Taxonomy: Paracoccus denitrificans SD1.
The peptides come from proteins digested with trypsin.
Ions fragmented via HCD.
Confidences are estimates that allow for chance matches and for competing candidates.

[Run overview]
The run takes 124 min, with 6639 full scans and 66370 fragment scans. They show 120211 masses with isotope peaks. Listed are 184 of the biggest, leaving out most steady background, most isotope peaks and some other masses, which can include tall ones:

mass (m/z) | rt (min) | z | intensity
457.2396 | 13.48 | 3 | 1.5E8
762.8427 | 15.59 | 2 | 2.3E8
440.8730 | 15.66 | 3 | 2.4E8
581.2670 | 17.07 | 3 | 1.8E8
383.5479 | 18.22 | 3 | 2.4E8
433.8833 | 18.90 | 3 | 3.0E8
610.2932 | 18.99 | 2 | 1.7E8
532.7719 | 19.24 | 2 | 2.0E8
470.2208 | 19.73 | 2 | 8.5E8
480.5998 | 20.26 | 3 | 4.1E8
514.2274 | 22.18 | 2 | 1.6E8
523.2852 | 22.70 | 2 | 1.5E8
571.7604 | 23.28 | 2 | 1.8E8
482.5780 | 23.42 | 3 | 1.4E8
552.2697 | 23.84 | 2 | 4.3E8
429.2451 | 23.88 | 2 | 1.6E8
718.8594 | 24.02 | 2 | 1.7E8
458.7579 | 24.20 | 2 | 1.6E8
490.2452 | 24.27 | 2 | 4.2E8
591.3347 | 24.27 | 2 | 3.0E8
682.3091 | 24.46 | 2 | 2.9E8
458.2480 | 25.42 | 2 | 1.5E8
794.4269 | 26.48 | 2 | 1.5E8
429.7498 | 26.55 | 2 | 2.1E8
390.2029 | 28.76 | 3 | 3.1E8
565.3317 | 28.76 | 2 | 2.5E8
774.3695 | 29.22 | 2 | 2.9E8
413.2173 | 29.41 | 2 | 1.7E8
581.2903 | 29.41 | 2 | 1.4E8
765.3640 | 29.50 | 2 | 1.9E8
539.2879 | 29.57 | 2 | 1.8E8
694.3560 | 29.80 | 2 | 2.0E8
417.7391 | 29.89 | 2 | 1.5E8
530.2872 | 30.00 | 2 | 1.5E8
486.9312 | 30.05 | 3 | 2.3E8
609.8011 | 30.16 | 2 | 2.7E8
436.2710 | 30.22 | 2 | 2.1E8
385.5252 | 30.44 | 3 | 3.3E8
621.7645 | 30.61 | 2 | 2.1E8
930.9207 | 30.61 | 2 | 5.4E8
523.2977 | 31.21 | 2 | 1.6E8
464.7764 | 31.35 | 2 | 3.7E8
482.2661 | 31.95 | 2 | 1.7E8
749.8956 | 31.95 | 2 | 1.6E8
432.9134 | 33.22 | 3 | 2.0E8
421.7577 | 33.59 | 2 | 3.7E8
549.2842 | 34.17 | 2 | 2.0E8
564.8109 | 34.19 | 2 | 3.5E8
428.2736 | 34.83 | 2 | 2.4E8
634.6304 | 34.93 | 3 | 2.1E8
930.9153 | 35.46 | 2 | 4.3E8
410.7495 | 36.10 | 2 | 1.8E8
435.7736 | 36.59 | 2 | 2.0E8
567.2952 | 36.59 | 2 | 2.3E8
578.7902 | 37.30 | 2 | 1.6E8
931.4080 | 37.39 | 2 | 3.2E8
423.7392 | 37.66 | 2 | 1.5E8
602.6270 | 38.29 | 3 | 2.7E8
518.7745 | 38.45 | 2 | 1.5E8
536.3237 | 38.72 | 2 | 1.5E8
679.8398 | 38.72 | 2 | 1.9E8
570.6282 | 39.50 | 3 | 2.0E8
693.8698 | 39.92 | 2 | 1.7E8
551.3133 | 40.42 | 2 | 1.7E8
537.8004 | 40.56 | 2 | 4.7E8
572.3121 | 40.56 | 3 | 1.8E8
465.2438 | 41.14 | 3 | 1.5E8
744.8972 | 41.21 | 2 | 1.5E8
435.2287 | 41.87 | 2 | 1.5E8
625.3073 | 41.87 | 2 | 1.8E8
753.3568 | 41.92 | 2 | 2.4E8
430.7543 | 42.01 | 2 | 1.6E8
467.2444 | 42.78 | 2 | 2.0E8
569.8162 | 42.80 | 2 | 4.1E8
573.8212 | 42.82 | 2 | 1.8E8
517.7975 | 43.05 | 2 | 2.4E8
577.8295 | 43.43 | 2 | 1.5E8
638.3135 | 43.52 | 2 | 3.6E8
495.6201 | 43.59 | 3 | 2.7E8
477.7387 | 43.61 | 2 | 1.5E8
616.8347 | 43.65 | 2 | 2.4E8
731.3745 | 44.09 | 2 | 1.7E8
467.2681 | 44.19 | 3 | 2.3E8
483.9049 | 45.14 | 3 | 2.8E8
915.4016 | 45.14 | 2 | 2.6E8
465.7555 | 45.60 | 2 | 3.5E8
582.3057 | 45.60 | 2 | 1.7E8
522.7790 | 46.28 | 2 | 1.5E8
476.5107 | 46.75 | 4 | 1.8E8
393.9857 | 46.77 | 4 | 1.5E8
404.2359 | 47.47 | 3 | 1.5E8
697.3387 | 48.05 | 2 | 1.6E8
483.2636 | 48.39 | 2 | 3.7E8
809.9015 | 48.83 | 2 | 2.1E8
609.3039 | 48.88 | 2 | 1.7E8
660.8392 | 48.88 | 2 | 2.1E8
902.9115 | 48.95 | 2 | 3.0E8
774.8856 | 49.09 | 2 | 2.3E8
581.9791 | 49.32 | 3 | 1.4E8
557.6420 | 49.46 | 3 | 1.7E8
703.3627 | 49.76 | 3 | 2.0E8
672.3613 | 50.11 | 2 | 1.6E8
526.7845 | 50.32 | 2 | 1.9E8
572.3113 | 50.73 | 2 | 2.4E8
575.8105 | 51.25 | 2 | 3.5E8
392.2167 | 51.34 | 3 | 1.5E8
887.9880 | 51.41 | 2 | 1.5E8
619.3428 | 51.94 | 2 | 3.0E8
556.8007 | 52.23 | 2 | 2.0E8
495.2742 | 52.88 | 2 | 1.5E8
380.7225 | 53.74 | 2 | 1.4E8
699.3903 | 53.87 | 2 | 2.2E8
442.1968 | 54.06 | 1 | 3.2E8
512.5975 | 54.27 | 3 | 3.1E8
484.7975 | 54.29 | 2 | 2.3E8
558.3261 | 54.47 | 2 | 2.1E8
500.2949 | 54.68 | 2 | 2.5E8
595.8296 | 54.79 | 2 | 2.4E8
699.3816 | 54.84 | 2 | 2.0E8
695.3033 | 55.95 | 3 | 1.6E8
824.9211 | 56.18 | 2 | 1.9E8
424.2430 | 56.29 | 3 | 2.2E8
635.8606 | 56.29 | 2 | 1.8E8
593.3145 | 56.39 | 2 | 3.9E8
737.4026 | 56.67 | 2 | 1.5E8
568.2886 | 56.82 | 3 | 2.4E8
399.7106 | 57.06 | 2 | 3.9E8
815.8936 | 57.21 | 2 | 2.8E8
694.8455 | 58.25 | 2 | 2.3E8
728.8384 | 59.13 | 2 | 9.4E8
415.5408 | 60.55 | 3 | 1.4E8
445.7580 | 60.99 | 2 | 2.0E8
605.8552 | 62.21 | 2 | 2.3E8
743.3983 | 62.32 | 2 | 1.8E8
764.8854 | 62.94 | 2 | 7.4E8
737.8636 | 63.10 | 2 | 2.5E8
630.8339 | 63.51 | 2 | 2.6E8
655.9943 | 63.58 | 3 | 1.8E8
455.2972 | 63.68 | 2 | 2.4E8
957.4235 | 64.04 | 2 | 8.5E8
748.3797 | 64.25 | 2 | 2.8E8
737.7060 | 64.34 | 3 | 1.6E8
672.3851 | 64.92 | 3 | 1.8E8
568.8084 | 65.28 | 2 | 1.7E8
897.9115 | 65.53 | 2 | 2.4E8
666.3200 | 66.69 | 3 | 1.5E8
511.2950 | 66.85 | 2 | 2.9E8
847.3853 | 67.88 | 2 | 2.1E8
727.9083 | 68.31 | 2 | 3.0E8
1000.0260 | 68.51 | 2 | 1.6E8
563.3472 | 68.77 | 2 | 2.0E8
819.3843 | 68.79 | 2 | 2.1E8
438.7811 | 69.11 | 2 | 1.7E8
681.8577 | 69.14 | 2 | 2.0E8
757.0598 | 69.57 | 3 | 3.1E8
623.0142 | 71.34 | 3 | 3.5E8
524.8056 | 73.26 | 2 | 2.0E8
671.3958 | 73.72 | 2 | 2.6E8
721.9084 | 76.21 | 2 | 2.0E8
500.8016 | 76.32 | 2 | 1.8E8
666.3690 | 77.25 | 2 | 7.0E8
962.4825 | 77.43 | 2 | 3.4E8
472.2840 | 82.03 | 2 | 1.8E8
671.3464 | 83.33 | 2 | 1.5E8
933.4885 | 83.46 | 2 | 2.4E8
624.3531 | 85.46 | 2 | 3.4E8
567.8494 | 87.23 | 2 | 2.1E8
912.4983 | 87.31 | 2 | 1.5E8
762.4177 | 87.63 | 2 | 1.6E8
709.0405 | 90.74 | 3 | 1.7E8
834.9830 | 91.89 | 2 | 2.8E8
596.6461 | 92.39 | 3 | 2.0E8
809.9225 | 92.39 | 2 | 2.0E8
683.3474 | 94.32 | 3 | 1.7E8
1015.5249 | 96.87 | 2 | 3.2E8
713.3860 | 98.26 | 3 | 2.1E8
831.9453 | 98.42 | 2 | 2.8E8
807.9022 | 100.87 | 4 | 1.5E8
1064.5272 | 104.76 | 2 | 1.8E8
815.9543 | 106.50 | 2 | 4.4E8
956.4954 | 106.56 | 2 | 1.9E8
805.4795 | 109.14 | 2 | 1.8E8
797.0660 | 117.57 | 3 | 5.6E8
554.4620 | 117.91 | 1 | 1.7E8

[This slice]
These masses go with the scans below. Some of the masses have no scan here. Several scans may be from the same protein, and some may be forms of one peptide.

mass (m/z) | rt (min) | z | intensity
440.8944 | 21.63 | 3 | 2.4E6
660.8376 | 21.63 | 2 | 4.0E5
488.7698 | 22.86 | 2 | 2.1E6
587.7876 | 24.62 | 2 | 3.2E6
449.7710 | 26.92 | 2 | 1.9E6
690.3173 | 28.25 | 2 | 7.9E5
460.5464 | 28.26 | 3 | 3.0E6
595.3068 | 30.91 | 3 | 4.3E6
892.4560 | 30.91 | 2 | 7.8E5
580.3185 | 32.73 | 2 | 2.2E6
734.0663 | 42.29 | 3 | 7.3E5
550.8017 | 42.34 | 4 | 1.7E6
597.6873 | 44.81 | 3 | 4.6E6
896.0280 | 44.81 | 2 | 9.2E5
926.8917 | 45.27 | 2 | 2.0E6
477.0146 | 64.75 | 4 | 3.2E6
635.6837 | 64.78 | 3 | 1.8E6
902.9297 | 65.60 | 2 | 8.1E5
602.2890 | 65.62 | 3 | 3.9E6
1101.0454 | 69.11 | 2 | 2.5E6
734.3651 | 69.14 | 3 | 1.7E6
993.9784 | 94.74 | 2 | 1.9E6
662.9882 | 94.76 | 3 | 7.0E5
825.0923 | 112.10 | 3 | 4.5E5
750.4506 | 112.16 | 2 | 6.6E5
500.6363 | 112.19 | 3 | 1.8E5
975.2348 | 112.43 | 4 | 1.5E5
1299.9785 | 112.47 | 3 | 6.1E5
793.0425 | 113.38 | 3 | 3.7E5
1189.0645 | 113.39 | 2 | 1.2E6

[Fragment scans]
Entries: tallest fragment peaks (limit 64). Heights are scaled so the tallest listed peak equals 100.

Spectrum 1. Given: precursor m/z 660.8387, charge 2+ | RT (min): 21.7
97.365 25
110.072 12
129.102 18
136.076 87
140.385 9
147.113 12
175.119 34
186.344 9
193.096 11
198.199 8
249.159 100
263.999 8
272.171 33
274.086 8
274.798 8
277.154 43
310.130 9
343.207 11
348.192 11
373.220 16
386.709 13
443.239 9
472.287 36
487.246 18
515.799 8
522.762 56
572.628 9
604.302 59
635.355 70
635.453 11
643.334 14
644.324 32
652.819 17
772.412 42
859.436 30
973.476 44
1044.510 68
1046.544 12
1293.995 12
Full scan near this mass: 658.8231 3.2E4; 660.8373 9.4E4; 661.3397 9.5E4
Fragment matches: 175.12 [y1 +R], 272.17 [y2 +P], 373.22 [y3 +T], 472.29 [y4 +V], 635.36 [y5 +Y], 772.41 [y6 +H], 386.71 [y6^2], 859.44 [y7 +S], 973.48 [y8 +N], 487.25 [y8^2], 1044.51 [y9 +A], 522.76 [y9^2], 604.30 [y10^2 +Y], 277.15 [b2 +IY], 348.19 [b3 +A], 249.16 [a2], 110.07 [imm H], 136.08 [imm Y]
Possible sequences:
  IYANSHYVTPR: 99%

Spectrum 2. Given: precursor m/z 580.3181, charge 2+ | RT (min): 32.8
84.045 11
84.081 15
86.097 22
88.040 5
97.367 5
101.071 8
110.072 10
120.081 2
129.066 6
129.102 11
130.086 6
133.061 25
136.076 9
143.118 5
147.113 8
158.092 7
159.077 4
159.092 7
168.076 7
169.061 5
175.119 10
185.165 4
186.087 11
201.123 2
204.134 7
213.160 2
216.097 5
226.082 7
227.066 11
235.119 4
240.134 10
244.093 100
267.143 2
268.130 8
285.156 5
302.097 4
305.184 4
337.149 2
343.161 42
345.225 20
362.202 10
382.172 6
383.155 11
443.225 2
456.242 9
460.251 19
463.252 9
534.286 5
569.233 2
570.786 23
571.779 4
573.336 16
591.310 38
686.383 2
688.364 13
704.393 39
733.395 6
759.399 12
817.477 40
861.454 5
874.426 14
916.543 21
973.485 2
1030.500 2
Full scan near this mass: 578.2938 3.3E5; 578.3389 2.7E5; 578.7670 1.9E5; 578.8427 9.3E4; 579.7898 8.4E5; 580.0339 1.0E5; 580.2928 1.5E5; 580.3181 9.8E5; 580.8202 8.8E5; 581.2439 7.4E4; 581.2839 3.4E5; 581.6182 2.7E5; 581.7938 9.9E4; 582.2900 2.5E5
Fragment matches: 147.11 [y1 +K], 204.13 [y2 +G], 305.18 [y3 +T], 362.20 [y4 +G], 463.25 [y5 +T], 534.29 [y6 +A], 591.31 [y7 +G], 704.39 [y8 +L], 817.48 [y9 +L], 916.54 [y10 +V], 244.09 [b2 +DQ], 343.16 [b3 +V], 456.24 [b4 +L], 129.10 [y1-18], 130.09 [y1-17], 686.38 [y8-18], 226.08 [b2-18], 227.07 [b2-17], 88.04 [a1], 216.10 [a2], 129.07 [internal GA], 159.08 [internal TG], 185.17 [internal VL-28], 213.16 [internal VL], 84.05 [imm Q-17], 84.08 [imm K-17], 86.10 [imm L/I], 101.07 [imm Q]
Possible sequences:
  DQVLLGATGTGK: 99%

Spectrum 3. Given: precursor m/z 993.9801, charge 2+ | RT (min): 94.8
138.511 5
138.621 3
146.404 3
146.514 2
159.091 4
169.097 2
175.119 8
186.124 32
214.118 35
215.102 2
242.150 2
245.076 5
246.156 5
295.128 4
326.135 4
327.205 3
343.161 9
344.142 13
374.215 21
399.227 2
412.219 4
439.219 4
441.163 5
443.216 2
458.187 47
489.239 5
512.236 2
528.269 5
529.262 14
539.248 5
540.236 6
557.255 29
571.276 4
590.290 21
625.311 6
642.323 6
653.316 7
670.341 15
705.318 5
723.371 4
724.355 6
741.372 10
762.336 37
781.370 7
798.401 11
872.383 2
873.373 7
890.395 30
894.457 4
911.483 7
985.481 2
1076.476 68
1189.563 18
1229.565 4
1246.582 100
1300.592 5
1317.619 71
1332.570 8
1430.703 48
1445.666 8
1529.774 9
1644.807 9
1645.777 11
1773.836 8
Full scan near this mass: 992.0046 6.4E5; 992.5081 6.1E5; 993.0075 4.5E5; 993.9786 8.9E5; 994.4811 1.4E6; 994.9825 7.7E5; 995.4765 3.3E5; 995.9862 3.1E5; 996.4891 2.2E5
Fragment matches: 175.12 [y1 +R], 246.16 [y2 +A], 374.22 [y3 +Q], 489.24 [y4 +D], 590.29 [y5 +T], 705.32 [y6 +D], 762.34 [y7 +G], 890.40 [y8 +Q], 1076.48 [y9 +W], 1189.56 [y10 +L], 1246.58 [y11 +G], 1317.62 [y12 +A], 1430.70 [y13 +L], 1529.77 [y14 +V], 1644.81 [y15 +D], 1773.84 [y16 +E], 214.12 [b2 +NV], 343.16 [b3 +E], 458.19 [b4 +D], 557.26 [b5 +V], 670.34 [b6 +L], 741.37 [b7 +A], 798.40 [b8 +G], 911.48 [b9 +L], 872.38 [y8-18], 873.37 [y8-17], 1229.57 [y11-17], 1300.59 [y12-17], 326.14 [b3-17], 441.16 [b4-17], 539.25 [b5-18], 540.24 [b5-17], 653.32 [b6-17], 723.37 [b7-18], 724.36 [b7-17], 781.37 [b8-17], 894.46 [b9-17], 186.12 [a2], 529.26 [a5], 215.10 [internal DV], 242.15 [internal LAG], 245.08 [internal ED], 344.14 [internal VED], 399.23 [internal DVLA], 443.22 [internal VEDV], 159.09 [imm W]
Possible sequences:
  NVEDVLAGLWQGDTDQAR: 99%

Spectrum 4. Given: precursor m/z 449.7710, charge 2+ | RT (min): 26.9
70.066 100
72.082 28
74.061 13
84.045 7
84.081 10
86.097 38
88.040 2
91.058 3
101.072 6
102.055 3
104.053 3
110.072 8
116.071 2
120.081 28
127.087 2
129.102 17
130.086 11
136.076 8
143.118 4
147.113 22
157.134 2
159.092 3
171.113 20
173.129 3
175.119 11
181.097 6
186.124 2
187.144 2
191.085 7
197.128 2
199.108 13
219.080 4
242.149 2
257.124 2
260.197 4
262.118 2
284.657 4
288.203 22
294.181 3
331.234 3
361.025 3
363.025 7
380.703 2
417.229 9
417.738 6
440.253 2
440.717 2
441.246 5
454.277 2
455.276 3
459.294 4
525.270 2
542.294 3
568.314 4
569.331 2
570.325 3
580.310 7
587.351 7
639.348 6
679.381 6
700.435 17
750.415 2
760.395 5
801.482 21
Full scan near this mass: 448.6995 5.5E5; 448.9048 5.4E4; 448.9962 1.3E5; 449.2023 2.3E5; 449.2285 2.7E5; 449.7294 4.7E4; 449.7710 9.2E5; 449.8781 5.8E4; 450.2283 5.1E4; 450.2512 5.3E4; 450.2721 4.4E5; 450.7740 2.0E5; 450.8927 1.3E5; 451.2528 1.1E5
Fragment matches: 147.11 [y1 +K], 260.20 [y2 +I], 331.23 [y3 +A], 459.29 [y4 +Q], 587.35 [y5 +Q], 294.18 [y5^2], 700.44 [y6 +L], 801.48 [y7 +T], 199.11 [b2 +PT], 440.25 [b4 +LQ], 568.31 [b5 +Q], 639.35 [b6 +A], 129.10 [y1-18], 130.09 [y1-17], 570.33 [y5-17], 181.10 [b2-18], 171.11 [a2], 242.15 [internal LQ], 257.12 [internal QQ], 441.25 [internal LQQA], 70.07 [imm P], 74.06 [imm T], 84.05 [imm Q-17], 84.08 [imm K-17], 86.10 [imm L/I], 101.07 [imm Q]
Possible sequences:
  PTLQQAIK: 99%

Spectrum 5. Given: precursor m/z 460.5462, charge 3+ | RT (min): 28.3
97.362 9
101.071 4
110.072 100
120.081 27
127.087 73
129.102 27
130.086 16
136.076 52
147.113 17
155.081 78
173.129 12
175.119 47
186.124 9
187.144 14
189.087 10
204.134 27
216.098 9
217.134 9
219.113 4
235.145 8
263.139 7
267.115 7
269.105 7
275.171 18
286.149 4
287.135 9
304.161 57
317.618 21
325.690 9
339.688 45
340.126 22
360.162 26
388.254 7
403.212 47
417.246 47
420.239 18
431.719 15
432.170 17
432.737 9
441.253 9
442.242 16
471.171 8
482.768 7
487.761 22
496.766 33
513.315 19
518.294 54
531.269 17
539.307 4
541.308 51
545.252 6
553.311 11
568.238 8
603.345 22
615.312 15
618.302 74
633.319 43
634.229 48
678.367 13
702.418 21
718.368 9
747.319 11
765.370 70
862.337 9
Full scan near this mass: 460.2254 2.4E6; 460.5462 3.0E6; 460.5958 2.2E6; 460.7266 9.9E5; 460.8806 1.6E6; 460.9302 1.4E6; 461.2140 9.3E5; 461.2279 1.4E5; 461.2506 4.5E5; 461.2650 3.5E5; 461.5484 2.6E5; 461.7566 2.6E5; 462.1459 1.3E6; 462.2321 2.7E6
Fragment matches: 175.12 [y1 +R], 304.16 [y2 +E], 417.25 [y3 +I], 518.29 [y4 +T], 633.32 [y5 +D], 432.17 [b3 +YMH], 634.23 [b5 +SD], 317.62 [b5^2], 747.32 [b6 +I], 862.34 [b7 +D], 286.15 [y2-18], 287.14 [y2-17], 615.31 [y5-18], 267.12 [a2], 340.13 [internal HSD], 110.07 [imm H], 136.08 [imm Y]
Possible sequences:
  YMHSDIDTIER: 99%
Probable co-eluting peptide: RDGLVHVSQIAGK (3+, m/z 460.60): 147.11 [y1], 204.13 [y2], 275.17 [y3], 388.25 [y4], 442.24 [b4], 541.31 [b5], 603.35 [y6], 678.37 [b6], 702.42 [y7]

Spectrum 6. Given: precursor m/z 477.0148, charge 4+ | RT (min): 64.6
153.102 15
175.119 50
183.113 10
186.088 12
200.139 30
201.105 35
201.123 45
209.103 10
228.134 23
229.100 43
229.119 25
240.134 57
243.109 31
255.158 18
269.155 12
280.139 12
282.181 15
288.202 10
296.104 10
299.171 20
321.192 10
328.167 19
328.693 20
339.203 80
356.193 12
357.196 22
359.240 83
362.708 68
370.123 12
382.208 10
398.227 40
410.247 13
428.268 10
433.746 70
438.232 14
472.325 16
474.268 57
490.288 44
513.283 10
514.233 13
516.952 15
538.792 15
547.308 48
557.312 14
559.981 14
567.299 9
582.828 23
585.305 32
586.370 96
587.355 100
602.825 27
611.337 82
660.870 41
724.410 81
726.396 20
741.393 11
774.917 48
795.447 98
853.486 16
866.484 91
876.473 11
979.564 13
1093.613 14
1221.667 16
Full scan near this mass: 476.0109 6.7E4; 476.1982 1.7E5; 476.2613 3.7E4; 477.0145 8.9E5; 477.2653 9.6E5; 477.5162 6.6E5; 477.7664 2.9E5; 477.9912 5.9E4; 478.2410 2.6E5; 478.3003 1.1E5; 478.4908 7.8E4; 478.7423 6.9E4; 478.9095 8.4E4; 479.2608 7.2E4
Fragment matches: 175.12 [y1 +R], 288.20 [y2 +L], 359.24 [y3 +A], 474.27 [y4 +D], 587.36 [y5 +L], 724.41 [y6 +H], 362.71 [y6^2], 795.45 [y7 +A], 398.23 [y7^2], 866.48 [y8 +A], 433.75 [y8^2], 979.56 [y9 +L], 490.29 [y9^2], 1093.61 [y10 +N], 547.31 [y10^2], 582.83 [y11^2 +A], 1221.67 [y12 +G], 611.34 [y12^2], 660.87 [y13^2 +V], 726.40 [y14^2 +M], 774.92 [y15^2 +P], 516.95 [y15^3], 229.12 [b2 +VE], 585.31 [b5 +KPM], 741.39 [b7 +VG], 538.79 [y10-17^2], 602.83 [y12-17^2], 339.20 [b3-18], 567.30 [b5-18], 201.12 [a2], 557.31 [a5], 186.09 [internal AN], 200.14 [internal NL-28], 201.11 [internal PM-28], 209.10 [internal AH], 228.13 [internal NL], 229.10 [internal PM], 243.11 [internal GAN], 280.14 [internal AAH], 299.17 [internal ANL], 328.17 [internal PMV], 356.19 [internal GANL], 357.20 [internal KPM]
Possible sequences:
  VEKPMVGANLAAHLDALR: 99%

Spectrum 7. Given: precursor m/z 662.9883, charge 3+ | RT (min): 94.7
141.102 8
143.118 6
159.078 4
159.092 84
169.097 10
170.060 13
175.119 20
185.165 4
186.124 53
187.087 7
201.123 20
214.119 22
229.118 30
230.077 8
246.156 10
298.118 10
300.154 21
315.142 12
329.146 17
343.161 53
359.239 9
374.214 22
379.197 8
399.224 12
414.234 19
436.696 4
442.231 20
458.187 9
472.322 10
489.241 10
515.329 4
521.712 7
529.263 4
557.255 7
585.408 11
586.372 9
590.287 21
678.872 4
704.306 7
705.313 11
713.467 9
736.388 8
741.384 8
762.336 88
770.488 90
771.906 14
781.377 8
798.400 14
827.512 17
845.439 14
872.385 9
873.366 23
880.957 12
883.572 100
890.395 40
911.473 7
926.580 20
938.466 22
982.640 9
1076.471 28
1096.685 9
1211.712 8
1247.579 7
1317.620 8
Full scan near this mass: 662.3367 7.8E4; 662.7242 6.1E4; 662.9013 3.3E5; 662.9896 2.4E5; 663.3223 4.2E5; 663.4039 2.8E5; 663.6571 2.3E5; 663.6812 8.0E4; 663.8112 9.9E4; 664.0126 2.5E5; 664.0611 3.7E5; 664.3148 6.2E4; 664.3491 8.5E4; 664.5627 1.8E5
The same neutral mass as scan 3, at another charge and at about the same time. Recurring here: that scan's y3, y4, y5, y6, y7, y8, y9 and y12.
Fragment matches: 175.12 [y1 +R], 246.16 [y2 +A], 374.21 [y3 +Q], 489.24 [y4 +D], 590.29 [y5 +T], 705.31 [y6 +D], 762.34 [y7 +G], 890.40 [y8 +Q], 1076.47 [y9 +W], 1317.62 [y12 +AGL], 214.12 [b2 +NV], 343.16 [b3 +E], 458.19 [b4 +D], 557.26 [b5 +V], 741.38 [b7 +LA], 798.40 [b8 +G], 911.47 [b9 +L], 872.39 [y8-18], 873.37 [y8-17], 436.70 [y8-18^2], 781.38 [b8-17], 186.12 [a2], 529.26 [a5], 201.12 [internal VE-28], 229.12 [internal VE], 315.14 [internal WQ], 399.22 [internal DVLA], 159.09 [imm W]
Possible sequences:
  NVEDVLAGLWQGDTDQAR: 99%

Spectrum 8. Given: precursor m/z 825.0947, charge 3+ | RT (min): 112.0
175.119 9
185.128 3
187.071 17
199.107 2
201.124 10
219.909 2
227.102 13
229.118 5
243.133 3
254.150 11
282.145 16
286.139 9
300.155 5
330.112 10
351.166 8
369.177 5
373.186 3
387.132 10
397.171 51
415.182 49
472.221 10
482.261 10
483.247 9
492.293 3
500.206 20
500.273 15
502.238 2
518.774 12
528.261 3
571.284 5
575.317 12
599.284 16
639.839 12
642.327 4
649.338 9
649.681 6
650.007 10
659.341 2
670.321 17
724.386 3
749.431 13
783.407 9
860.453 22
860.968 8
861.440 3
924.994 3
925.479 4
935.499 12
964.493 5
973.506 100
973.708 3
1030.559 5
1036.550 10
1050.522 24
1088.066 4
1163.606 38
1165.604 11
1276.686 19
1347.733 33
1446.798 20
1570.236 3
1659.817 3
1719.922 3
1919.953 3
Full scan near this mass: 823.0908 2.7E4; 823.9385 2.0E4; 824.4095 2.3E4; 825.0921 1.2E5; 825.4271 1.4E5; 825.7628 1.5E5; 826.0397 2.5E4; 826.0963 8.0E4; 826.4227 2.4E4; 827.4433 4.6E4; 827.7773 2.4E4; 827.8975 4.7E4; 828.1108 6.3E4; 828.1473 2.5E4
Fragment matches: 175.12 [y1 +R], 492.29 [y4 +GFL], 749.43 [y6 +KE], 935.50 [y8 +AD], 1050.52 [y9 +D], 1163.61 [y10 +L], 1276.69 [y11 +I], 1347.73 [y12 +A], 1446.80 [y13 +V], 1719.92 [y16 +CGL], 860.45 [y16^2], 973.51 [y18^2 +PE], 187.07 [b2 +EG], 300.16 [b3 +L], 415.18 [b4 +D], 528.26 [b5 +I], 964.49 [y18-18^2], 282.15 [b3-18], 397.17 [b4-18], 500.27 [a5], 185.13 [internal AI], 199.11 [internal PE-28], 201.12 [internal LD-28], 227.10 [internal PE], 229.12 [internal LD], 286.14 [internal GLD], 330.11 [internal PEC], 387.13 [internal PECG], 599.28 [internal PECGLV]
Possible sequences:
  EGLDIPECGLVAILDADKEGFLR: 90%

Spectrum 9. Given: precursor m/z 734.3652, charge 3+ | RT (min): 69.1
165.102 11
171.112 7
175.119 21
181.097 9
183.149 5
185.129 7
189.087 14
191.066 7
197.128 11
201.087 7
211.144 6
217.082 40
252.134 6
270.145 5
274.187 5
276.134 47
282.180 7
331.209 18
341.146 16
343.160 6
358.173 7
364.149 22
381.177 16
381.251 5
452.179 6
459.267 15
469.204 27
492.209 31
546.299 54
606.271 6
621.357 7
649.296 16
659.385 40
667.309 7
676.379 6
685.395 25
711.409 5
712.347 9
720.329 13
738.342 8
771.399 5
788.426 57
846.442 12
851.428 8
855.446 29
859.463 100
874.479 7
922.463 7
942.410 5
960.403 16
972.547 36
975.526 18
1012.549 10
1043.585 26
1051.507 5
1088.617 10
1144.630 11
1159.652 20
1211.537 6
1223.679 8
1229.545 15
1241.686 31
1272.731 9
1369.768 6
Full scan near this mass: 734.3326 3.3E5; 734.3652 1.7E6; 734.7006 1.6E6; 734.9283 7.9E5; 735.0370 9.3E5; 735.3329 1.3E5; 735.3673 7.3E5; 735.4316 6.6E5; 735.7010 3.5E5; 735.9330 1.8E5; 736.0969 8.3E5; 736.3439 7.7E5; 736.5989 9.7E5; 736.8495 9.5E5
Fragment matches: 175.12 [y1 +R], 274.19 [y2 +V], 331.21 [y3 +G], 459.27 [y4 +Q], 546.30 [y5 +S], 659.39 [y6 +L], 788.43 [y7 +E], 859.46 [y8 +A], 972.55 [y9 +I], 1043.59 [y10 +A], 1144.63 [y11 +T], 1241.69 [y12 +P], 771.40 [y15^2 +GDQ], 855.45 [y17^2 +PA], 217.08 [b2 +SE], 364.15 [b3 +F], 492.21 [b4 +Q], 960.40 [b9], 1229.55 [b12 +PTA], 1223.68 [y12-18], 846.44 [y17-18^2], 1211.54 [b12-18], 189.09 [a2], 185.13 [internal AI], 201.09 [internal AE], 252.13 [internal PTA-18], 270.15 [internal PTA], 276.13 [internal FQ], 341.15 [internal DQP], 469.20 [internal PAGDQ]
Possible sequences:
  SEFQPAGDQPTAIAELSQGVR: 99%
Probable co-eluting peptide: VPIALTYIHGIGSK (2+, m/z 734.93): 197.13 [b2], 381.25 [b4], 874.48 [y8], 975.53 [y9], 1088.62 [y10], 1159.65 [y11], 1272.73 [y12]

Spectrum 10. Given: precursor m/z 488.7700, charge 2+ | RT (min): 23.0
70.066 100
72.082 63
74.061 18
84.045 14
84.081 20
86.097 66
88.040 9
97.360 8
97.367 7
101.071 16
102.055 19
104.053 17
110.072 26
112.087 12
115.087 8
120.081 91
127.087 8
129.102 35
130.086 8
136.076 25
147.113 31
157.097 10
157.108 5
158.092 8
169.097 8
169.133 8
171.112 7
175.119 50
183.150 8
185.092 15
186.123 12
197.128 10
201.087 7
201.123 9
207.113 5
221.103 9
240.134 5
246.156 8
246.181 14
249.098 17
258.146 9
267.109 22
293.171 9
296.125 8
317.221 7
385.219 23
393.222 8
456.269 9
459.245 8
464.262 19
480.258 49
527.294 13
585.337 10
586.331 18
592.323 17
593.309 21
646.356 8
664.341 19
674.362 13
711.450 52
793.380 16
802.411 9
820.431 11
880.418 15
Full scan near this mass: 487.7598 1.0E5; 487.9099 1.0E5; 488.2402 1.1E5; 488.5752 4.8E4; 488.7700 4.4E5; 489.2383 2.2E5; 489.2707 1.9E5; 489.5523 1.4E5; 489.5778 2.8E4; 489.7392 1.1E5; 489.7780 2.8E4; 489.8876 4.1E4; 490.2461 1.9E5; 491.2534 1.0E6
Fragment matches: 175.12 [y1 +R], 592.32 [y5], 820.43 [y7 +LD], 385.22 [b3 +RLD], 527.29 [b5 +AA], 674.36 [b6 +F], 802.41 [b7 +Q], 157.11 [y1-18], 158.09 [y1-17], 480.26 [p-17^2], 84.05 [imm Q-17], 86.10 [imm L/I], 88.04 [imm D], 101.07 [imm Q], 112.09 [imm R-17], 120.08 [imm F]
Possible sequences:
  RLDAAFQR: 99%

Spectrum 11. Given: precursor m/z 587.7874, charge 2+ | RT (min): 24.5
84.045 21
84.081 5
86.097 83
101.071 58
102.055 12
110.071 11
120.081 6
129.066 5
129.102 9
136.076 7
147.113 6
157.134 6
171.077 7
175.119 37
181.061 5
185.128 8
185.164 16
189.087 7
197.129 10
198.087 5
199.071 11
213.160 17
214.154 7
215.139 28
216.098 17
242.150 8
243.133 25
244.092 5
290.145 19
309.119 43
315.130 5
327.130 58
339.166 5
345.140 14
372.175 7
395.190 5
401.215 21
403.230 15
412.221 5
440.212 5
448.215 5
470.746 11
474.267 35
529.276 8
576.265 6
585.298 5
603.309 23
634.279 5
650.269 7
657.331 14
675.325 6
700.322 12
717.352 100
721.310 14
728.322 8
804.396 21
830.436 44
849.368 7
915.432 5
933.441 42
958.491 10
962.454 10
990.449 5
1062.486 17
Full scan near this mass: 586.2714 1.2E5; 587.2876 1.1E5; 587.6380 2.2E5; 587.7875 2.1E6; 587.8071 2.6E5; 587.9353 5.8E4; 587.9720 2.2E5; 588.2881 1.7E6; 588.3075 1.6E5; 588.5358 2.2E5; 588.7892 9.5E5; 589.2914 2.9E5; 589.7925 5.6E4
Fragment matches: 175.12 [y1 +R], 290.15 [y2 +D], 403.23 [y3 +I], 474.27 [y4 +A], 603.31 [y5 +E], 717.35 [y6 +N], 830.44 [y7 +I], 958.49 [y8 +Q], 345.14 [b3 +ESQ], 585.30 [y5-18], 700.32 [y6-17], 470.75 [y8-18^2], 199.07 [b2-18], 327.13 [b3-18], 440.21 [b4-18], 102.06 [a1], 189.09 [a2], 157.13 [internal AI-28], 185.13 [internal AI], 198.09 [internal SQ-18], 214.15 [internal QI-28], 216.10 [internal SQ], 242.15 [internal QI], 244.09 [internal NE], 315.13 [internal NEA], 84.05 [imm E-18], 86.10 [imm L/I], 101.07 [imm Q]
Possible sequences:
  ESQINEAIDR: 99%

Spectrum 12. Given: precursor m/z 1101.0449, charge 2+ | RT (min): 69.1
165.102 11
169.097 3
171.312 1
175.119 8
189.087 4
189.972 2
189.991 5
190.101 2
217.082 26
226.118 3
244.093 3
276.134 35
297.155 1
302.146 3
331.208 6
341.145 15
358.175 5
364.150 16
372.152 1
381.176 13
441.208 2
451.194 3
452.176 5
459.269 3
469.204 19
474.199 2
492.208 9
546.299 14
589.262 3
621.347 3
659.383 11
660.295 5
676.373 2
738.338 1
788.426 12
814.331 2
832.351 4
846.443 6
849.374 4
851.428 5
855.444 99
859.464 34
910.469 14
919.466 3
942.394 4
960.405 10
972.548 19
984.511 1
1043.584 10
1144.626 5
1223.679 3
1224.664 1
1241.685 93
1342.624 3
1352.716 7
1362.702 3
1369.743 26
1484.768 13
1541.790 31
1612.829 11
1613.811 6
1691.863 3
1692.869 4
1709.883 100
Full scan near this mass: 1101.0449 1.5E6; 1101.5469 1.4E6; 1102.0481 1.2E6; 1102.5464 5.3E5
Same neutral mass as scan 9, in a different charge state and at about the same time. The peaks in common include scan 9's y6, y7, y8, y9, y10, y11, y12 and y17^2.
Fragment matches: 175.12 [y1 +R], 331.21 [y3 +GV], 459.27 [y4 +Q], 546.30 [y5 +S], 659.38 [y6 +L], 788.43 [y7 +E], 859.46 [y8 +A], 972.55 [y9 +I], 1043.58 [y10 +A], 1144.63 [y11 +T], 1241.69 [y12 +P], 621.35 [y12^2], 1369.74 [y13 +Q], 1484.77 [y14 +D], 1541.79 [y15 +G], 1612.83 [y16 +A], 1709.88 [y17 +P], 855.44 [y17^2], 919.47 [y18^2 +Q], 217.08 [b2 +SE], 364.15 [b3 +F], 492.21 [b4 +Q], 589.26 [b5 +P], 660.30 [b6 +A], 832.35 [b8 +GD], 960.41 [b9 +Q], 1342.62 [b13], 1223.68 [y12-18], 1224.66 [y12-17], 1352.72 [y13-17], 676.37 [y13-18^2], 1691.86 [y17-18], 1692.87 [y17-17], 846.44 [y17-18^2], 910.47 [y18-18^2], 474.20 [b4-18], 814.33 [b8-18], 942.39 [b9-18], 189.09 [a2], 169.10 [internal PA], 226.12 [internal QP], 244.09 [internal DQ], 276.13 [internal FQ], 297.16 [internal QPA], 341.15 [internal DQP], 372.15 [internal AGDQ], 469.20 [internal PAGDQ]
Possible sequences:
  SEFQPAGDQPTAIAELSQGVR: 99%

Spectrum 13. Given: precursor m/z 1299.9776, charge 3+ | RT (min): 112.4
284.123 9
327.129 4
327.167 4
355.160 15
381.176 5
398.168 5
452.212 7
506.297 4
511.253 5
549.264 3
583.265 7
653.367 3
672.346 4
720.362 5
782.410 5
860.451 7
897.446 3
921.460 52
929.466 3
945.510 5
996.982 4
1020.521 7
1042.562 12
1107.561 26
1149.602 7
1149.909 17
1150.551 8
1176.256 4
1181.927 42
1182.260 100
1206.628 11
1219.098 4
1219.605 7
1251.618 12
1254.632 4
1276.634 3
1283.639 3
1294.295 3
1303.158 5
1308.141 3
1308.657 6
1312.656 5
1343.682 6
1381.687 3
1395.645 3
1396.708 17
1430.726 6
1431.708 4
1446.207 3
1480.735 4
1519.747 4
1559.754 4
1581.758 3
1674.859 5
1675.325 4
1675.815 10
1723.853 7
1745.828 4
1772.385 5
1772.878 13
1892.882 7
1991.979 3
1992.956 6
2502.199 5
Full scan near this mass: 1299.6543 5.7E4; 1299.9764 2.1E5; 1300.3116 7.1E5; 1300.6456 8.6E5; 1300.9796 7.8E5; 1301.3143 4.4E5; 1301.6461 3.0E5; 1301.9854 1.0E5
Fragment matches: 583.27 [y5], 921.46 [y8 +PQI], 1020.52 [y9 +V], 1107.56 [y10 +S], 1206.63 [y11 +V], 1343.68 [y12 +H], 672.35 [y12^2], 1430.73 [y13 +S], 1559.75 [y14 +E], 1745.83 [y16 +AD], 1892.88 [y17 +F], 1991.98 [y18 +V], 2502.20 [y23], 1251.62 [y23^2], 1308.14 [y24^2 +I], 1381.69 [y25^2 +F], 1446.21 [y26^2 +E], 1519.75 [y27^2 +F], 1675.33 [y30^2 +PTL], 1723.85 [y31^2 +P], 1772.39 [y32^2 +P], 355.16 [b4], 452.21 [b5 +P], 549.26 [b6 +P], 860.45 [b9 +PTL], 1283.64 [b12 +FEF], 1396.71 [b13 +I], 1480.74 [b28-17^2], 327.17 [a4], 1294.30 [p-17^3], 284.12 [internal PGE], 327.13 [internal PDN], 381.18 [internal PGEP], 398.17 [internal PDNA], 506.30 [internal PPPTL], 511.25 [internal PDNAI], 653.37 [internal PPPTLF], 1675.82 [y30^2 isotope], 1772.88 [y32^2 isotope]
Possible sequences:
  APGEPPPTLFEFIPDNAIVFADESHVSVPQIGGMYR: 99%

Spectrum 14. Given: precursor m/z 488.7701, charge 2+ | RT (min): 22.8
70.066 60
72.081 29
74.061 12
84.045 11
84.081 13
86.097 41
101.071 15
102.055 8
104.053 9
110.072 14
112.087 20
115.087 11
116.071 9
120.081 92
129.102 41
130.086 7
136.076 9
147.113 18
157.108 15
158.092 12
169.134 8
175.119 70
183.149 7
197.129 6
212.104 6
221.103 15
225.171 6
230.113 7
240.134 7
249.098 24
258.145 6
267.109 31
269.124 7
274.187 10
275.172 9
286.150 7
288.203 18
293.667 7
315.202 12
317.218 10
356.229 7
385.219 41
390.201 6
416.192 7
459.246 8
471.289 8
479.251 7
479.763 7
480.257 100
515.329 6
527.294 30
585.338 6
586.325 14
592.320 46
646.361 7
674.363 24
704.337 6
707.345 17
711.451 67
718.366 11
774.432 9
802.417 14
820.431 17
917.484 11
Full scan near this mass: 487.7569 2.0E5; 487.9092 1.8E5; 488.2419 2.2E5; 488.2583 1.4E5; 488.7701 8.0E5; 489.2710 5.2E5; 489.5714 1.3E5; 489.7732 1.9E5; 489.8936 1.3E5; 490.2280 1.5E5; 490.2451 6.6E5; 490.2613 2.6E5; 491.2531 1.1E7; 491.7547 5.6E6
The same precursor as scan 10 and at about the same time. The peaks in common include scan 10's b3, b5, b6, b7, y1, y5 and y7.
Fragment matches: 175.12 [y1 +R], 592.32 [y5], 707.35 [y6 +D], 820.43 [y7 +L], 385.22 [b3 +RLD], 527.29 [b5 +AA], 674.36 [b6 +F], 802.42 [b7 +Q], 157.11 [y1-18], 158.09 [y1-17], 286.15 [y2-17], 479.76 [p-18^2], 480.26 [p-17^2], 84.05 [imm Q-17], 86.10 [imm L/I], 101.07 [imm Q], 112.09 [imm R-17], 120.08 [imm F]
Possible sequences:
  RLDAAFQR: 99%

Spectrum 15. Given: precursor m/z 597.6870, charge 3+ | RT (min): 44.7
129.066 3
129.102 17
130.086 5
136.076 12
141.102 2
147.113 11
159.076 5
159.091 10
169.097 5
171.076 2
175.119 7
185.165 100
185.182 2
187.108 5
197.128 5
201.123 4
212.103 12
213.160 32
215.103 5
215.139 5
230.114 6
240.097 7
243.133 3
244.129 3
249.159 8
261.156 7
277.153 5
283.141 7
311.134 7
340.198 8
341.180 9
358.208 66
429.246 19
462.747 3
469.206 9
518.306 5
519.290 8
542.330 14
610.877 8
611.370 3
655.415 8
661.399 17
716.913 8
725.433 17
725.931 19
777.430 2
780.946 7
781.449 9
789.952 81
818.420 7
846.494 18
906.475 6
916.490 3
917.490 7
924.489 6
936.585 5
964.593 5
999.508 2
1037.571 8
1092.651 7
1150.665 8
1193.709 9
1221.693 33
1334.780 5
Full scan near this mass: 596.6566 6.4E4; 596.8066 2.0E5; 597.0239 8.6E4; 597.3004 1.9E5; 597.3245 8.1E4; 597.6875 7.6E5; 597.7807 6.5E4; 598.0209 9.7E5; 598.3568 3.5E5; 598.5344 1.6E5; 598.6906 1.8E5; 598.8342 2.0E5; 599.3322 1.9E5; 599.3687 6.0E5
Fragment matches: 147.11 [y1 +K], 261.16 [y2 +N], 358.21 [y3 +P], 429.25 [y4 +A], 542.33 [y5 +L], 655.42 [y6 +I], 936.59 [y9 +PAI], 610.88 [y11^2 +QR], 661.40 [y12^2 +T], 725.43 [y13^2 +Q], 789.95 [y14^2 +E], 846.49 [y15^2 +I], 213.16 [b2 +VI], 129.10 [y1-18], 130.09 [y1-17], 244.13 [y2-17], 340.20 [y3-18], 341.18 [y3-17], 716.91 [y13-17^2], 780.95 [y14-18^2], 185.17 [a2], 141.10 [internal PA-28], 169.10 [internal PA], 212.10 [internal PN], 215.14 [internal IE-28], 230.11 [internal QT], 243.13 [internal IE], 283.14 [internal APN], 725.93 [y13^2 isotope], 781.45 [y14-18^2 isotope]
Possible sequences:
  VIEQTQRPAIILAPNK: 99%

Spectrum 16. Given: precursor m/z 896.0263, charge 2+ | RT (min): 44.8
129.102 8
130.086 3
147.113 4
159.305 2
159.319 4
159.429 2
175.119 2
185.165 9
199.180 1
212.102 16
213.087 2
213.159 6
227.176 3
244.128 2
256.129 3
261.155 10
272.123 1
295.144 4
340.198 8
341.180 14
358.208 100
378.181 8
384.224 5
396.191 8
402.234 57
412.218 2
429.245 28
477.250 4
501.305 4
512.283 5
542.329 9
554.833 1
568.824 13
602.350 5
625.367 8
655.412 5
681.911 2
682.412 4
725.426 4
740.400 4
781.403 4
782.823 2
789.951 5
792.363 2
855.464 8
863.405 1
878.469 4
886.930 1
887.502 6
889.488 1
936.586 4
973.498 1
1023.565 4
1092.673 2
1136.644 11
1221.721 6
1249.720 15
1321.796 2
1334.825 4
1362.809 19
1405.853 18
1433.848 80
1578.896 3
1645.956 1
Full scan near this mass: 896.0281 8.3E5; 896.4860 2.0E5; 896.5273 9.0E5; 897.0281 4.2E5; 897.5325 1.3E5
The same neutral mass as scan 15, in a different charge state and at about the same time. Recurring here: scan 15's y2, y3, y4, y5, y6, y9, y13^2 and y14^2.
Fragment matches: 147.11 [y1 +K], 261.16 [y2 +N], 358.21 [y3 +P], 429.25 [y4 +A], 542.33 [y5 +L], 655.41 [y6 +I], 936.59 [y9 +PAI], 1321.80 [y12 +TQR], 725.43 [y13^2 +Q], 1578.90 [y14 +E], 789.95 [y14^2], 213.16 [b2 +VI], 855.46 [b7], 1023.57 [b9 +PA], 512.28 [b9^2], 1136.64 [b10 +I], 568.82 [b10^2], 1249.72 [b11 +I], 625.37 [b11^2], 1362.81 [b12 +L], 681.91 [b12^2], 1433.85 [b13 +A], 129.10 [y1-18], 130.09 [y1-17], 244.13 [y2-17], 340.20 [y3-18], 341.18 [y3-17], 412.22 [y4-17], 185.17 [a2], 1405.85 [a13], 199.18 [internal II-28], 212.10 [internal PN], 227.18 [internal II]
Possible sequences:
  VIEQTQRPAIILAPNK: 99%

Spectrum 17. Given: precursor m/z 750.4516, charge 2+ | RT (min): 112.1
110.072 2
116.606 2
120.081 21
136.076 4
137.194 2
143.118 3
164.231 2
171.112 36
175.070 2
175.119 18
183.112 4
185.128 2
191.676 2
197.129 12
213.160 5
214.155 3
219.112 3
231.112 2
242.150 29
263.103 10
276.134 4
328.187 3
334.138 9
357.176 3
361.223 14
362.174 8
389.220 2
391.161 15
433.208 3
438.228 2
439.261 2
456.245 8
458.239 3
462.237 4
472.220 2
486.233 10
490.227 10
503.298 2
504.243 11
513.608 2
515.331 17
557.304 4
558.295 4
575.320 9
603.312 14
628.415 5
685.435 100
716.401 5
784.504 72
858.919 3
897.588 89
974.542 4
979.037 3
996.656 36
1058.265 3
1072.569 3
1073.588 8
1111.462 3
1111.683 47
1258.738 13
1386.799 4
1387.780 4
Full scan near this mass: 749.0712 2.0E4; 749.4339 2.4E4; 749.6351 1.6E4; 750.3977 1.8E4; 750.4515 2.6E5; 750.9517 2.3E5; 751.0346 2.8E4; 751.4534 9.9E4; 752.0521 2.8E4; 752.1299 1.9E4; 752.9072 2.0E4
Fragment matches: 175.12 [y1 +R], 515.33 [y4 +NLL], 628.42 [y5 +I], 685.44 [y6 +G], 784.50 [y7 +V], 897.59 [y8 +L], 996.66 [y9 +V], 1111.68 [y10 +D], 1258.74 [y11 +F], 1386.80 [y13 +GA], 171.11 [b2 +LG], 242.15 [b3 +A], 389.22 [b4 +F], 504.24 [b5 +D], 603.31 [b6 +V], 716.40 [b7 +L], 486.23 [b5-18], 143.12 [a2], 214.16 [a3], 361.22 [a4], 575.32 [a6], 213.16 [internal VL], 219.11 [internal AF], 263.10 [internal FD], 276.13 [internal GAF], 328.19 [internal DVL], 334.14 [internal AFD], 391.16 [internal GAFD], 433.21 [internal AFDV], 120.08 [imm F]
Possible sequences:
  LGAFDVLVGINLLR: 99%

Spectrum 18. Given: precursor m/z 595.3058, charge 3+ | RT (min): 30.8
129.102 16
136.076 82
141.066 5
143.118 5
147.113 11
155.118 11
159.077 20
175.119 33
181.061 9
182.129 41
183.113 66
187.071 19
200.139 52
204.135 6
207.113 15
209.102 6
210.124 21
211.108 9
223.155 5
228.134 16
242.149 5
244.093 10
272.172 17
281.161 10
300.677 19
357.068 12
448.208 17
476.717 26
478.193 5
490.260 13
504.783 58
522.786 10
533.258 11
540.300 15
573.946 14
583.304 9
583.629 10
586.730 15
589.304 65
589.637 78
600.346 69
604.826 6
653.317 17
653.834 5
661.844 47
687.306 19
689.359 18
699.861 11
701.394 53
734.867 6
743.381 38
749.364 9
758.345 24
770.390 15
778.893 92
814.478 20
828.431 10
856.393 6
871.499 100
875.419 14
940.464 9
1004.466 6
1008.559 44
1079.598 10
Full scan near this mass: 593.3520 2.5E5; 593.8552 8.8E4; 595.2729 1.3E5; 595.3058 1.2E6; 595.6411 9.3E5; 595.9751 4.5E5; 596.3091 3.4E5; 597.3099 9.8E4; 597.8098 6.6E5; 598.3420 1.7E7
Fragment matches: 175.12 [y1 +R], 600.35 [y5], 300.68 [y5^2], 701.39 [y6 +T], 814.48 [y7 +I], 871.50 [y8 +G], 1008.56 [y9 +H], 504.78 [y9^2], 1079.60 [y10 +A], 540.30 [y10^2], 604.83 [y11^2 +E], 661.84 [y12^2 +N], 743.38 [y13^2 +Y], 778.89 [y14^2 +A], 828.43 [y15^2 +V], 228.13 [b2 +QV], 734.87 [y13-17^2], 210.12 [b2-18], 211.11 [b2-17], 281.16 [b3-18], 687.31 [b6-18], 758.35 [b7-18], 448.21 [b8-18^2], 476.72 [b9-18^2], 533.26 [b10-18^2], 200.14 [a2], 589.30 [p-18^3], 589.64 [p-17^3], 209.10 [internal AH], 244.09 [internal NE], 478.19 [internal AYNE], 136.08 [imm Y]
Possible sequences:
  QVAYNEAHGITPQTVR: 99%

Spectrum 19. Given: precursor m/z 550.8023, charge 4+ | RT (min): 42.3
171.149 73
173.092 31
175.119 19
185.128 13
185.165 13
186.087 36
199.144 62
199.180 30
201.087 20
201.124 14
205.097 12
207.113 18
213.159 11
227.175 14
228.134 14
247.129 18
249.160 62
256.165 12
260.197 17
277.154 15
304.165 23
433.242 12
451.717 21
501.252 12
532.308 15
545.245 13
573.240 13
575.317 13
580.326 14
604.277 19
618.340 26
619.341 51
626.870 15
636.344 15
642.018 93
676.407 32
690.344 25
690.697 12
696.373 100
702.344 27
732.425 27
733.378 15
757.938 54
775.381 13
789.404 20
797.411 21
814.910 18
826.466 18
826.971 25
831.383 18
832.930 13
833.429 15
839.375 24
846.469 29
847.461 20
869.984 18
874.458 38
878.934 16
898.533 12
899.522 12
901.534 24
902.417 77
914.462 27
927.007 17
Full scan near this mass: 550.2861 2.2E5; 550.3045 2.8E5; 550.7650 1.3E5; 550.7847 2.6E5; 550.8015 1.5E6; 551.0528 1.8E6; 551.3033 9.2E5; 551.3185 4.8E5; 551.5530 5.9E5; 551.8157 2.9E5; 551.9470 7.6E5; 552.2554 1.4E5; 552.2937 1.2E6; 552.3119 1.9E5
Against scan 1, this peptide measures about 879.52 Da heavier. Shared peaks include that scan's b2. Moved by the same mass, divided by the ion's charge: scan 1's y6^2 to 826.47 (y14^2 here), y8^2 to 927.01 (y16^2 here).
Fragment matches: 260.20 [y2 +IK], 898.53 [y8], 626.87 [y11^2 +TPR], 676.41 [y12^2 +V], 757.94 [y13^2 +Y], 826.47 [y14^2 +H], 869.98 [y15^2 +S], 580.33 [y15^3], 927.01 [y16^2 +N], 618.34 [y16^3], 642.02 [y17^3 +A], 696.37 [y18^3 +Y], 277.15 [b2 +IY], 831.38 [b7-18], 249.16 [a2], 826.97 [y14^2 isotope]
Possible sequences:
  IYANSHYVTPRPTLQQAIK: 99%
Probable co-eluting peptide: AALNLSVAGASK (2+, m/z 551.32): 256.17 [b3], 433.24 [y5], 532.31 [y6], 619.34 [y7], 732.43 [y8], 846.47 [y9]

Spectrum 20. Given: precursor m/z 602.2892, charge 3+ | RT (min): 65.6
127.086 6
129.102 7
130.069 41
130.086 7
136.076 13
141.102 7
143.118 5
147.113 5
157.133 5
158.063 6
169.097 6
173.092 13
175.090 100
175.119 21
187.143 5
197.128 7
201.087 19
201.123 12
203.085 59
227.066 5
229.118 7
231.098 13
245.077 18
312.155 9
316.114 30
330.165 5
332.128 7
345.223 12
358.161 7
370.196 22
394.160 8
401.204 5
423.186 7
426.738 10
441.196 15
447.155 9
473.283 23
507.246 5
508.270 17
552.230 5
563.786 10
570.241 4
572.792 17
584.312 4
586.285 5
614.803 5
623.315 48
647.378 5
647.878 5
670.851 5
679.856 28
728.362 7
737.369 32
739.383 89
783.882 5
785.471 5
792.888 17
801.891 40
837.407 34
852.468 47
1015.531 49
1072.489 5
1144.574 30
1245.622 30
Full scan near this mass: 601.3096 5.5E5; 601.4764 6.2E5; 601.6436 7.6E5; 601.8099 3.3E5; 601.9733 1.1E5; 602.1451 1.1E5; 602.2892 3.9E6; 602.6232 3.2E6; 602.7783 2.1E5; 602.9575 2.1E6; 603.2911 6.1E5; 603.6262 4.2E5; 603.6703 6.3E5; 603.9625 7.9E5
Fragment matches: 175.12 [y1 +R], 345.22 [y3 +GI], 473.28 [y4 +Q], 739.38 [y6 +HE], 370.20 [y6^2], 852.47 [y7 +L], 426.74 [y7^2], 1015.53 [y8 +Y], 508.27 [y8^2], 1144.57 [y9 +E], 572.79 [y9^2], 1245.62 [y10 +T], 623.32 [y10^2], 679.86 [y11^2 +L], 737.37 [y12^2 +D], 801.89 [y13^2 +E], 837.41 [y14^2 +A], 203.09 [b2 +MA], 332.13 [b3 +E], 447.16 [b4 +D], 584.31 [y5-18], 563.79 [y9-18^2], 614.80 [y10-17^2], 670.85 [y11-18^2], 728.36 [y12-18^2], 792.89 [y13-18^2], 175.09 [a2], 173.09 [internal AE-28], 201.09 [internal AE], 201.12 [internal DL-28], 227.07 [internal ED-18], 229.12 [internal DL], 231.10 [internal TE], 245.08 [internal ED], 312.16 [internal DLT-18], 316.11 [internal AED], 330.17 [internal DLT], 358.16 [internal EDL], 394.16 [internal TEY], 507.25 [internal LTEY], 136.08 [imm Y]
Possible sequences:
  MAEDLTEYLHEQGIR: 99%

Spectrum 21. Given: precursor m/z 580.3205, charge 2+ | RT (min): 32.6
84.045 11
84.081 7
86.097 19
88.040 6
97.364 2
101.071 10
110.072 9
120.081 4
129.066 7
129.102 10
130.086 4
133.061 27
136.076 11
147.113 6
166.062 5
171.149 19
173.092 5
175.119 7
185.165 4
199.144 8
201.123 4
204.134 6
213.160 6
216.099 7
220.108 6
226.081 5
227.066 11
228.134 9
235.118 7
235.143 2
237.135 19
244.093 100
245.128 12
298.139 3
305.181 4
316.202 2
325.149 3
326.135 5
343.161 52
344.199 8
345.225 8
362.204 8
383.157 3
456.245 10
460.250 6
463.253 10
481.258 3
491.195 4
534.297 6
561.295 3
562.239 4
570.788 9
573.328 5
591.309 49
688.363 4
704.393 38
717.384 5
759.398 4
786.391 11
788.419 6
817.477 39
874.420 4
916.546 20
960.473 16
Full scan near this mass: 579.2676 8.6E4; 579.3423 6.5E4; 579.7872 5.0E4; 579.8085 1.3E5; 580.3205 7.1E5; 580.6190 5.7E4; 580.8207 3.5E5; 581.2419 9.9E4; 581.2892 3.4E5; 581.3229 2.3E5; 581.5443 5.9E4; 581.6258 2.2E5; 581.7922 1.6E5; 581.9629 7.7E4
Same precursor as scan 2 and at about the same time. Recurring here: that scan's y2, y3, y4, y5, y7, y8, y9 and y10.
Fragment matches: 147.11 [y1 +K], 204.13 [y2 +G], 305.18 [y3 +T], 362.20 [y4 +G], 463.25 [y5 +T], 591.31 [y7 +GA], 704.39 [y8 +L], 817.48 [y9 +L], 916.55 [y10 +V], 244.09 [b2 +DQ], 343.16 [b3 +V], 456.25 [b4 +L], 129.10 [y1-18], 130.09 [y1-17], 226.08 [b2-18], 227.07 [b2-17], 325.15 [b3-18], 326.14 [b3-17], 88.04 [a1], 216.10 [a2], 129.07 [internal GA], 173.09 [internal AT], 185.17 [internal VL-28], 213.16 [internal VL], 228.13 [internal QV], 84.05 [imm Q-17], 84.08 [imm K-17], 86.10 [imm L/I], 101.07 [imm Q]
Possible sequences:
  DQVLLGATGTGK: 99%

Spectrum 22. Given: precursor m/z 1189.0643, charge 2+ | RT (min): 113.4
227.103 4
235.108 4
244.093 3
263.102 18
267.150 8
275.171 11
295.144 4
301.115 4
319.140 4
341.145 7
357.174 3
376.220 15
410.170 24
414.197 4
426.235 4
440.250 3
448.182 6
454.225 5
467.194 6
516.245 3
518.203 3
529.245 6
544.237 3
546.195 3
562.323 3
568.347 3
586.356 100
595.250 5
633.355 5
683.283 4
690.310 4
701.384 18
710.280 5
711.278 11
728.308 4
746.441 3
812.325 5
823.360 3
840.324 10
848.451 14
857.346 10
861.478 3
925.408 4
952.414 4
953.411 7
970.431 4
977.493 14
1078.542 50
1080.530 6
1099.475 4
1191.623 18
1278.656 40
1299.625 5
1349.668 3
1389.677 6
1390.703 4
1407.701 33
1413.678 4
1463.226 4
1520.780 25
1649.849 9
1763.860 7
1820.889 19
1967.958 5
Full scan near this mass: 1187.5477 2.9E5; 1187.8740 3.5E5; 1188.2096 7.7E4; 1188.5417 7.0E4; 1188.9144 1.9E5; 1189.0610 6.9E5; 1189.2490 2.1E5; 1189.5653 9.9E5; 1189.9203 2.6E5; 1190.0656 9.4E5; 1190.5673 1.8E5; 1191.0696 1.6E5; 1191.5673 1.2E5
Fragment matches: 275.17 [y3 +GAK], 376.22 [y4 +T], 586.36 [y6 +PL], 701.38 [y7 +D], 848.45 [y8 +F], 977.49 [y9 +E], 1078.54 [y10 +T], 1191.62 [y11 +I], 1278.66 [y12 +S], 1407.70 [y13 +E], 1520.78 [y14 +L], 1763.86 [y16 +NE], 1820.89 [y17 +G], 1967.96 [y18 +F], 263.10 [b2 +FD], 410.17 [b3 +F], 728.31 [b6 +FGN], 857.35 [b7 +E], 970.43 [b8 +L], 1099.48 [b9 +E], 568.35 [y6-18], 1389.68 [y13-18], 711.28 [b6-17], 840.32 [b7-17], 952.41 [b8-18], 953.41 [b8-17], 235.11 [a2], 244.09 [internal NE], 267.15 [internal FF-28], 295.14 [internal FF], 301.12 [internal GNE], 319.14 [internal FGN], 357.17 [internal NEL], 414.20 [internal GNEL], 440.25 [internal PLTGA], 448.18 [internal FGNE], 467.19 [internal DFFG]
Possible sequences:
  FDFFGNELESITEFDPLTGAK: 99%

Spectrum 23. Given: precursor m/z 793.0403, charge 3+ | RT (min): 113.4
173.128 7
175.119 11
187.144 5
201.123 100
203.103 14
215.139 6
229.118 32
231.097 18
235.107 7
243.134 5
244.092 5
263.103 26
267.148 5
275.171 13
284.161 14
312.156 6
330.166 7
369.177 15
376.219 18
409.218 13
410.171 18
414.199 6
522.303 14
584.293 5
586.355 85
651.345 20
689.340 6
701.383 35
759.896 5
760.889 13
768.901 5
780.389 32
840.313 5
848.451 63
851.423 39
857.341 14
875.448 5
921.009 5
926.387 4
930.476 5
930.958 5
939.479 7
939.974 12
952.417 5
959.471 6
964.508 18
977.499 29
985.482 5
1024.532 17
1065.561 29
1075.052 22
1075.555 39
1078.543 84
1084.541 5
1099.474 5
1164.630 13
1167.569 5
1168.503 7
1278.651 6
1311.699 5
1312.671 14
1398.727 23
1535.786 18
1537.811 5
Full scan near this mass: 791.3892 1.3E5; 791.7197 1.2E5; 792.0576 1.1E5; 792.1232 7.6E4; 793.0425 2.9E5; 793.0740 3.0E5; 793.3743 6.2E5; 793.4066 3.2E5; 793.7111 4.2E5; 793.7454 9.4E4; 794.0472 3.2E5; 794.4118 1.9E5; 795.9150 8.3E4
Same neutral mass as scan 22, at another charge and at about the same time. The peaks in common include scan 22's y3, y4, y6, y7, y8, y9, y10 and y12.
Fragment matches: 275.17 [y3 +GAK], 376.22 [y4 +T], 586.36 [y6 +PL], 701.38 [y7 +D], 848.45 [y8 +F], 977.50 [y9 +E], 1078.54 [y10 +T], 1278.65 [y12 +SI], 760.89 [y14^2 +LE], 263.10 [b2 +FD], 410.17 [b3 +F], 857.34 [b7], 1099.47 [b9 +LE], 201.12 [y2-17], 840.31 [b7-17], 952.42 [b8-18], 1168.50 [b10-18], 235.11 [a2], 187.14 [internal IT-28], 203.10 [internal TE-28], 215.14 [internal IT], 231.10 [internal TE], 243.13 [internal EL], 244.09 [internal NE], 312.16 [internal LES-18], 330.17 [internal LES], 414.20 [internal GNEL]
Possible sequences:
  FDFFGNELESITEFDPLTGAK: 90%

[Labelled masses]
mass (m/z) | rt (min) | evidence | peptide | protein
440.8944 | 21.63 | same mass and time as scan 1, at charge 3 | IYANSHYVTPR | uvrB
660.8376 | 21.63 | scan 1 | IYANSHYVTPR | uvrB
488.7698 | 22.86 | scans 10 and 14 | RLDAAFQR | uvrB
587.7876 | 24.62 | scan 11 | ESQINEAIDR | uvrB
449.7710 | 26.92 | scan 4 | PTLQQAIK | uvrB
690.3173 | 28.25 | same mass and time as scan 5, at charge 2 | YMHSDIDTIER | uvrB
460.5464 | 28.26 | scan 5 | YMHSDIDTIER | uvrB
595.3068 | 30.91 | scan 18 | QVAYNEAHGITPQTVR | uvrB
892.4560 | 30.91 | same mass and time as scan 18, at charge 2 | QVAYNEAHGITPQTVR | uvrB
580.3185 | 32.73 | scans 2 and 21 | DQVLLGATGTGK | uvrB
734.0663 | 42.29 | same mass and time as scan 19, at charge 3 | IYANSHYVTPRPTLQQAIK | uvrB
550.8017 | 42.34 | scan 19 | IYANSHYVTPRPTLQQAIK | uvrB
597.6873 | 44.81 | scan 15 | VIEQTQRPAIILAPNK | uvrB
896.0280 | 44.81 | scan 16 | VIEQTQRPAIILAPNK | uvrB
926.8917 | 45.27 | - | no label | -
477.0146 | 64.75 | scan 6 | VEKPMVGANLAAHLDALR | uvrB
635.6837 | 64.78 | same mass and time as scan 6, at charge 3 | VEKPMVGANLAAHLDALR | uvrB
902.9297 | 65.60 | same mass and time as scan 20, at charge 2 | MAEDLTEYLHEQGIR | uvrB
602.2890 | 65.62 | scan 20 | MAEDLTEYLHEQGIR | uvrB
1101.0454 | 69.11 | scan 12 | SEFQPAGDQPTAIAELSQGVR | uvrB
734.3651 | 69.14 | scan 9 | SEFQPAGDQPTAIAELSQGVR | uvrB
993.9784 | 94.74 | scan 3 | NVEDVLAGLWQGDTDQAR | uvrB
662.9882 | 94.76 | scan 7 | NVEDVLAGLWQGDTDQAR | uvrB
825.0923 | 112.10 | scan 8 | EGLDIPECGLVAILDADKEGFLR | uvrB
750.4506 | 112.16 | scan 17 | LGAFDVLVGINLLR | uvrB
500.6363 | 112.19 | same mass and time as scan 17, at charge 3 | LGAFDVLVGINLLR | uvrB
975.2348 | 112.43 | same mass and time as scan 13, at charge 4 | APGEPPPTLFEFIPDNAIVFADESHVSVPQIGGMYR | uvrB
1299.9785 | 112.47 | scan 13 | APGEPPPTLFEFIPDNAIVFADESHVSVPQIGGMYR | uvrB
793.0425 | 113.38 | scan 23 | FDFFGNELESITEFDPLTGAK | uvrB
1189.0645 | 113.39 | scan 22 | FDFFGNELESITEFDPLTGAK | uvrB

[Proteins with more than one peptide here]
- Scans 1, 2, 3, 4, 5, 6, 7, 8, 9, 10, 11, 12, 13, 14, 15, 16, 17, 18, 19, 20, 21, 22 and 23: 17 peptides of UvrABC system protein B (uvrB, A1B1L9). These scans cover residues 44-64, 69-80, 87-102, 147-156, 218-225, 249-269, 278-296, 352-387, 493-507, 510-520, 529-565, 610-625, 627-644 and 649-666 of its 741 residues.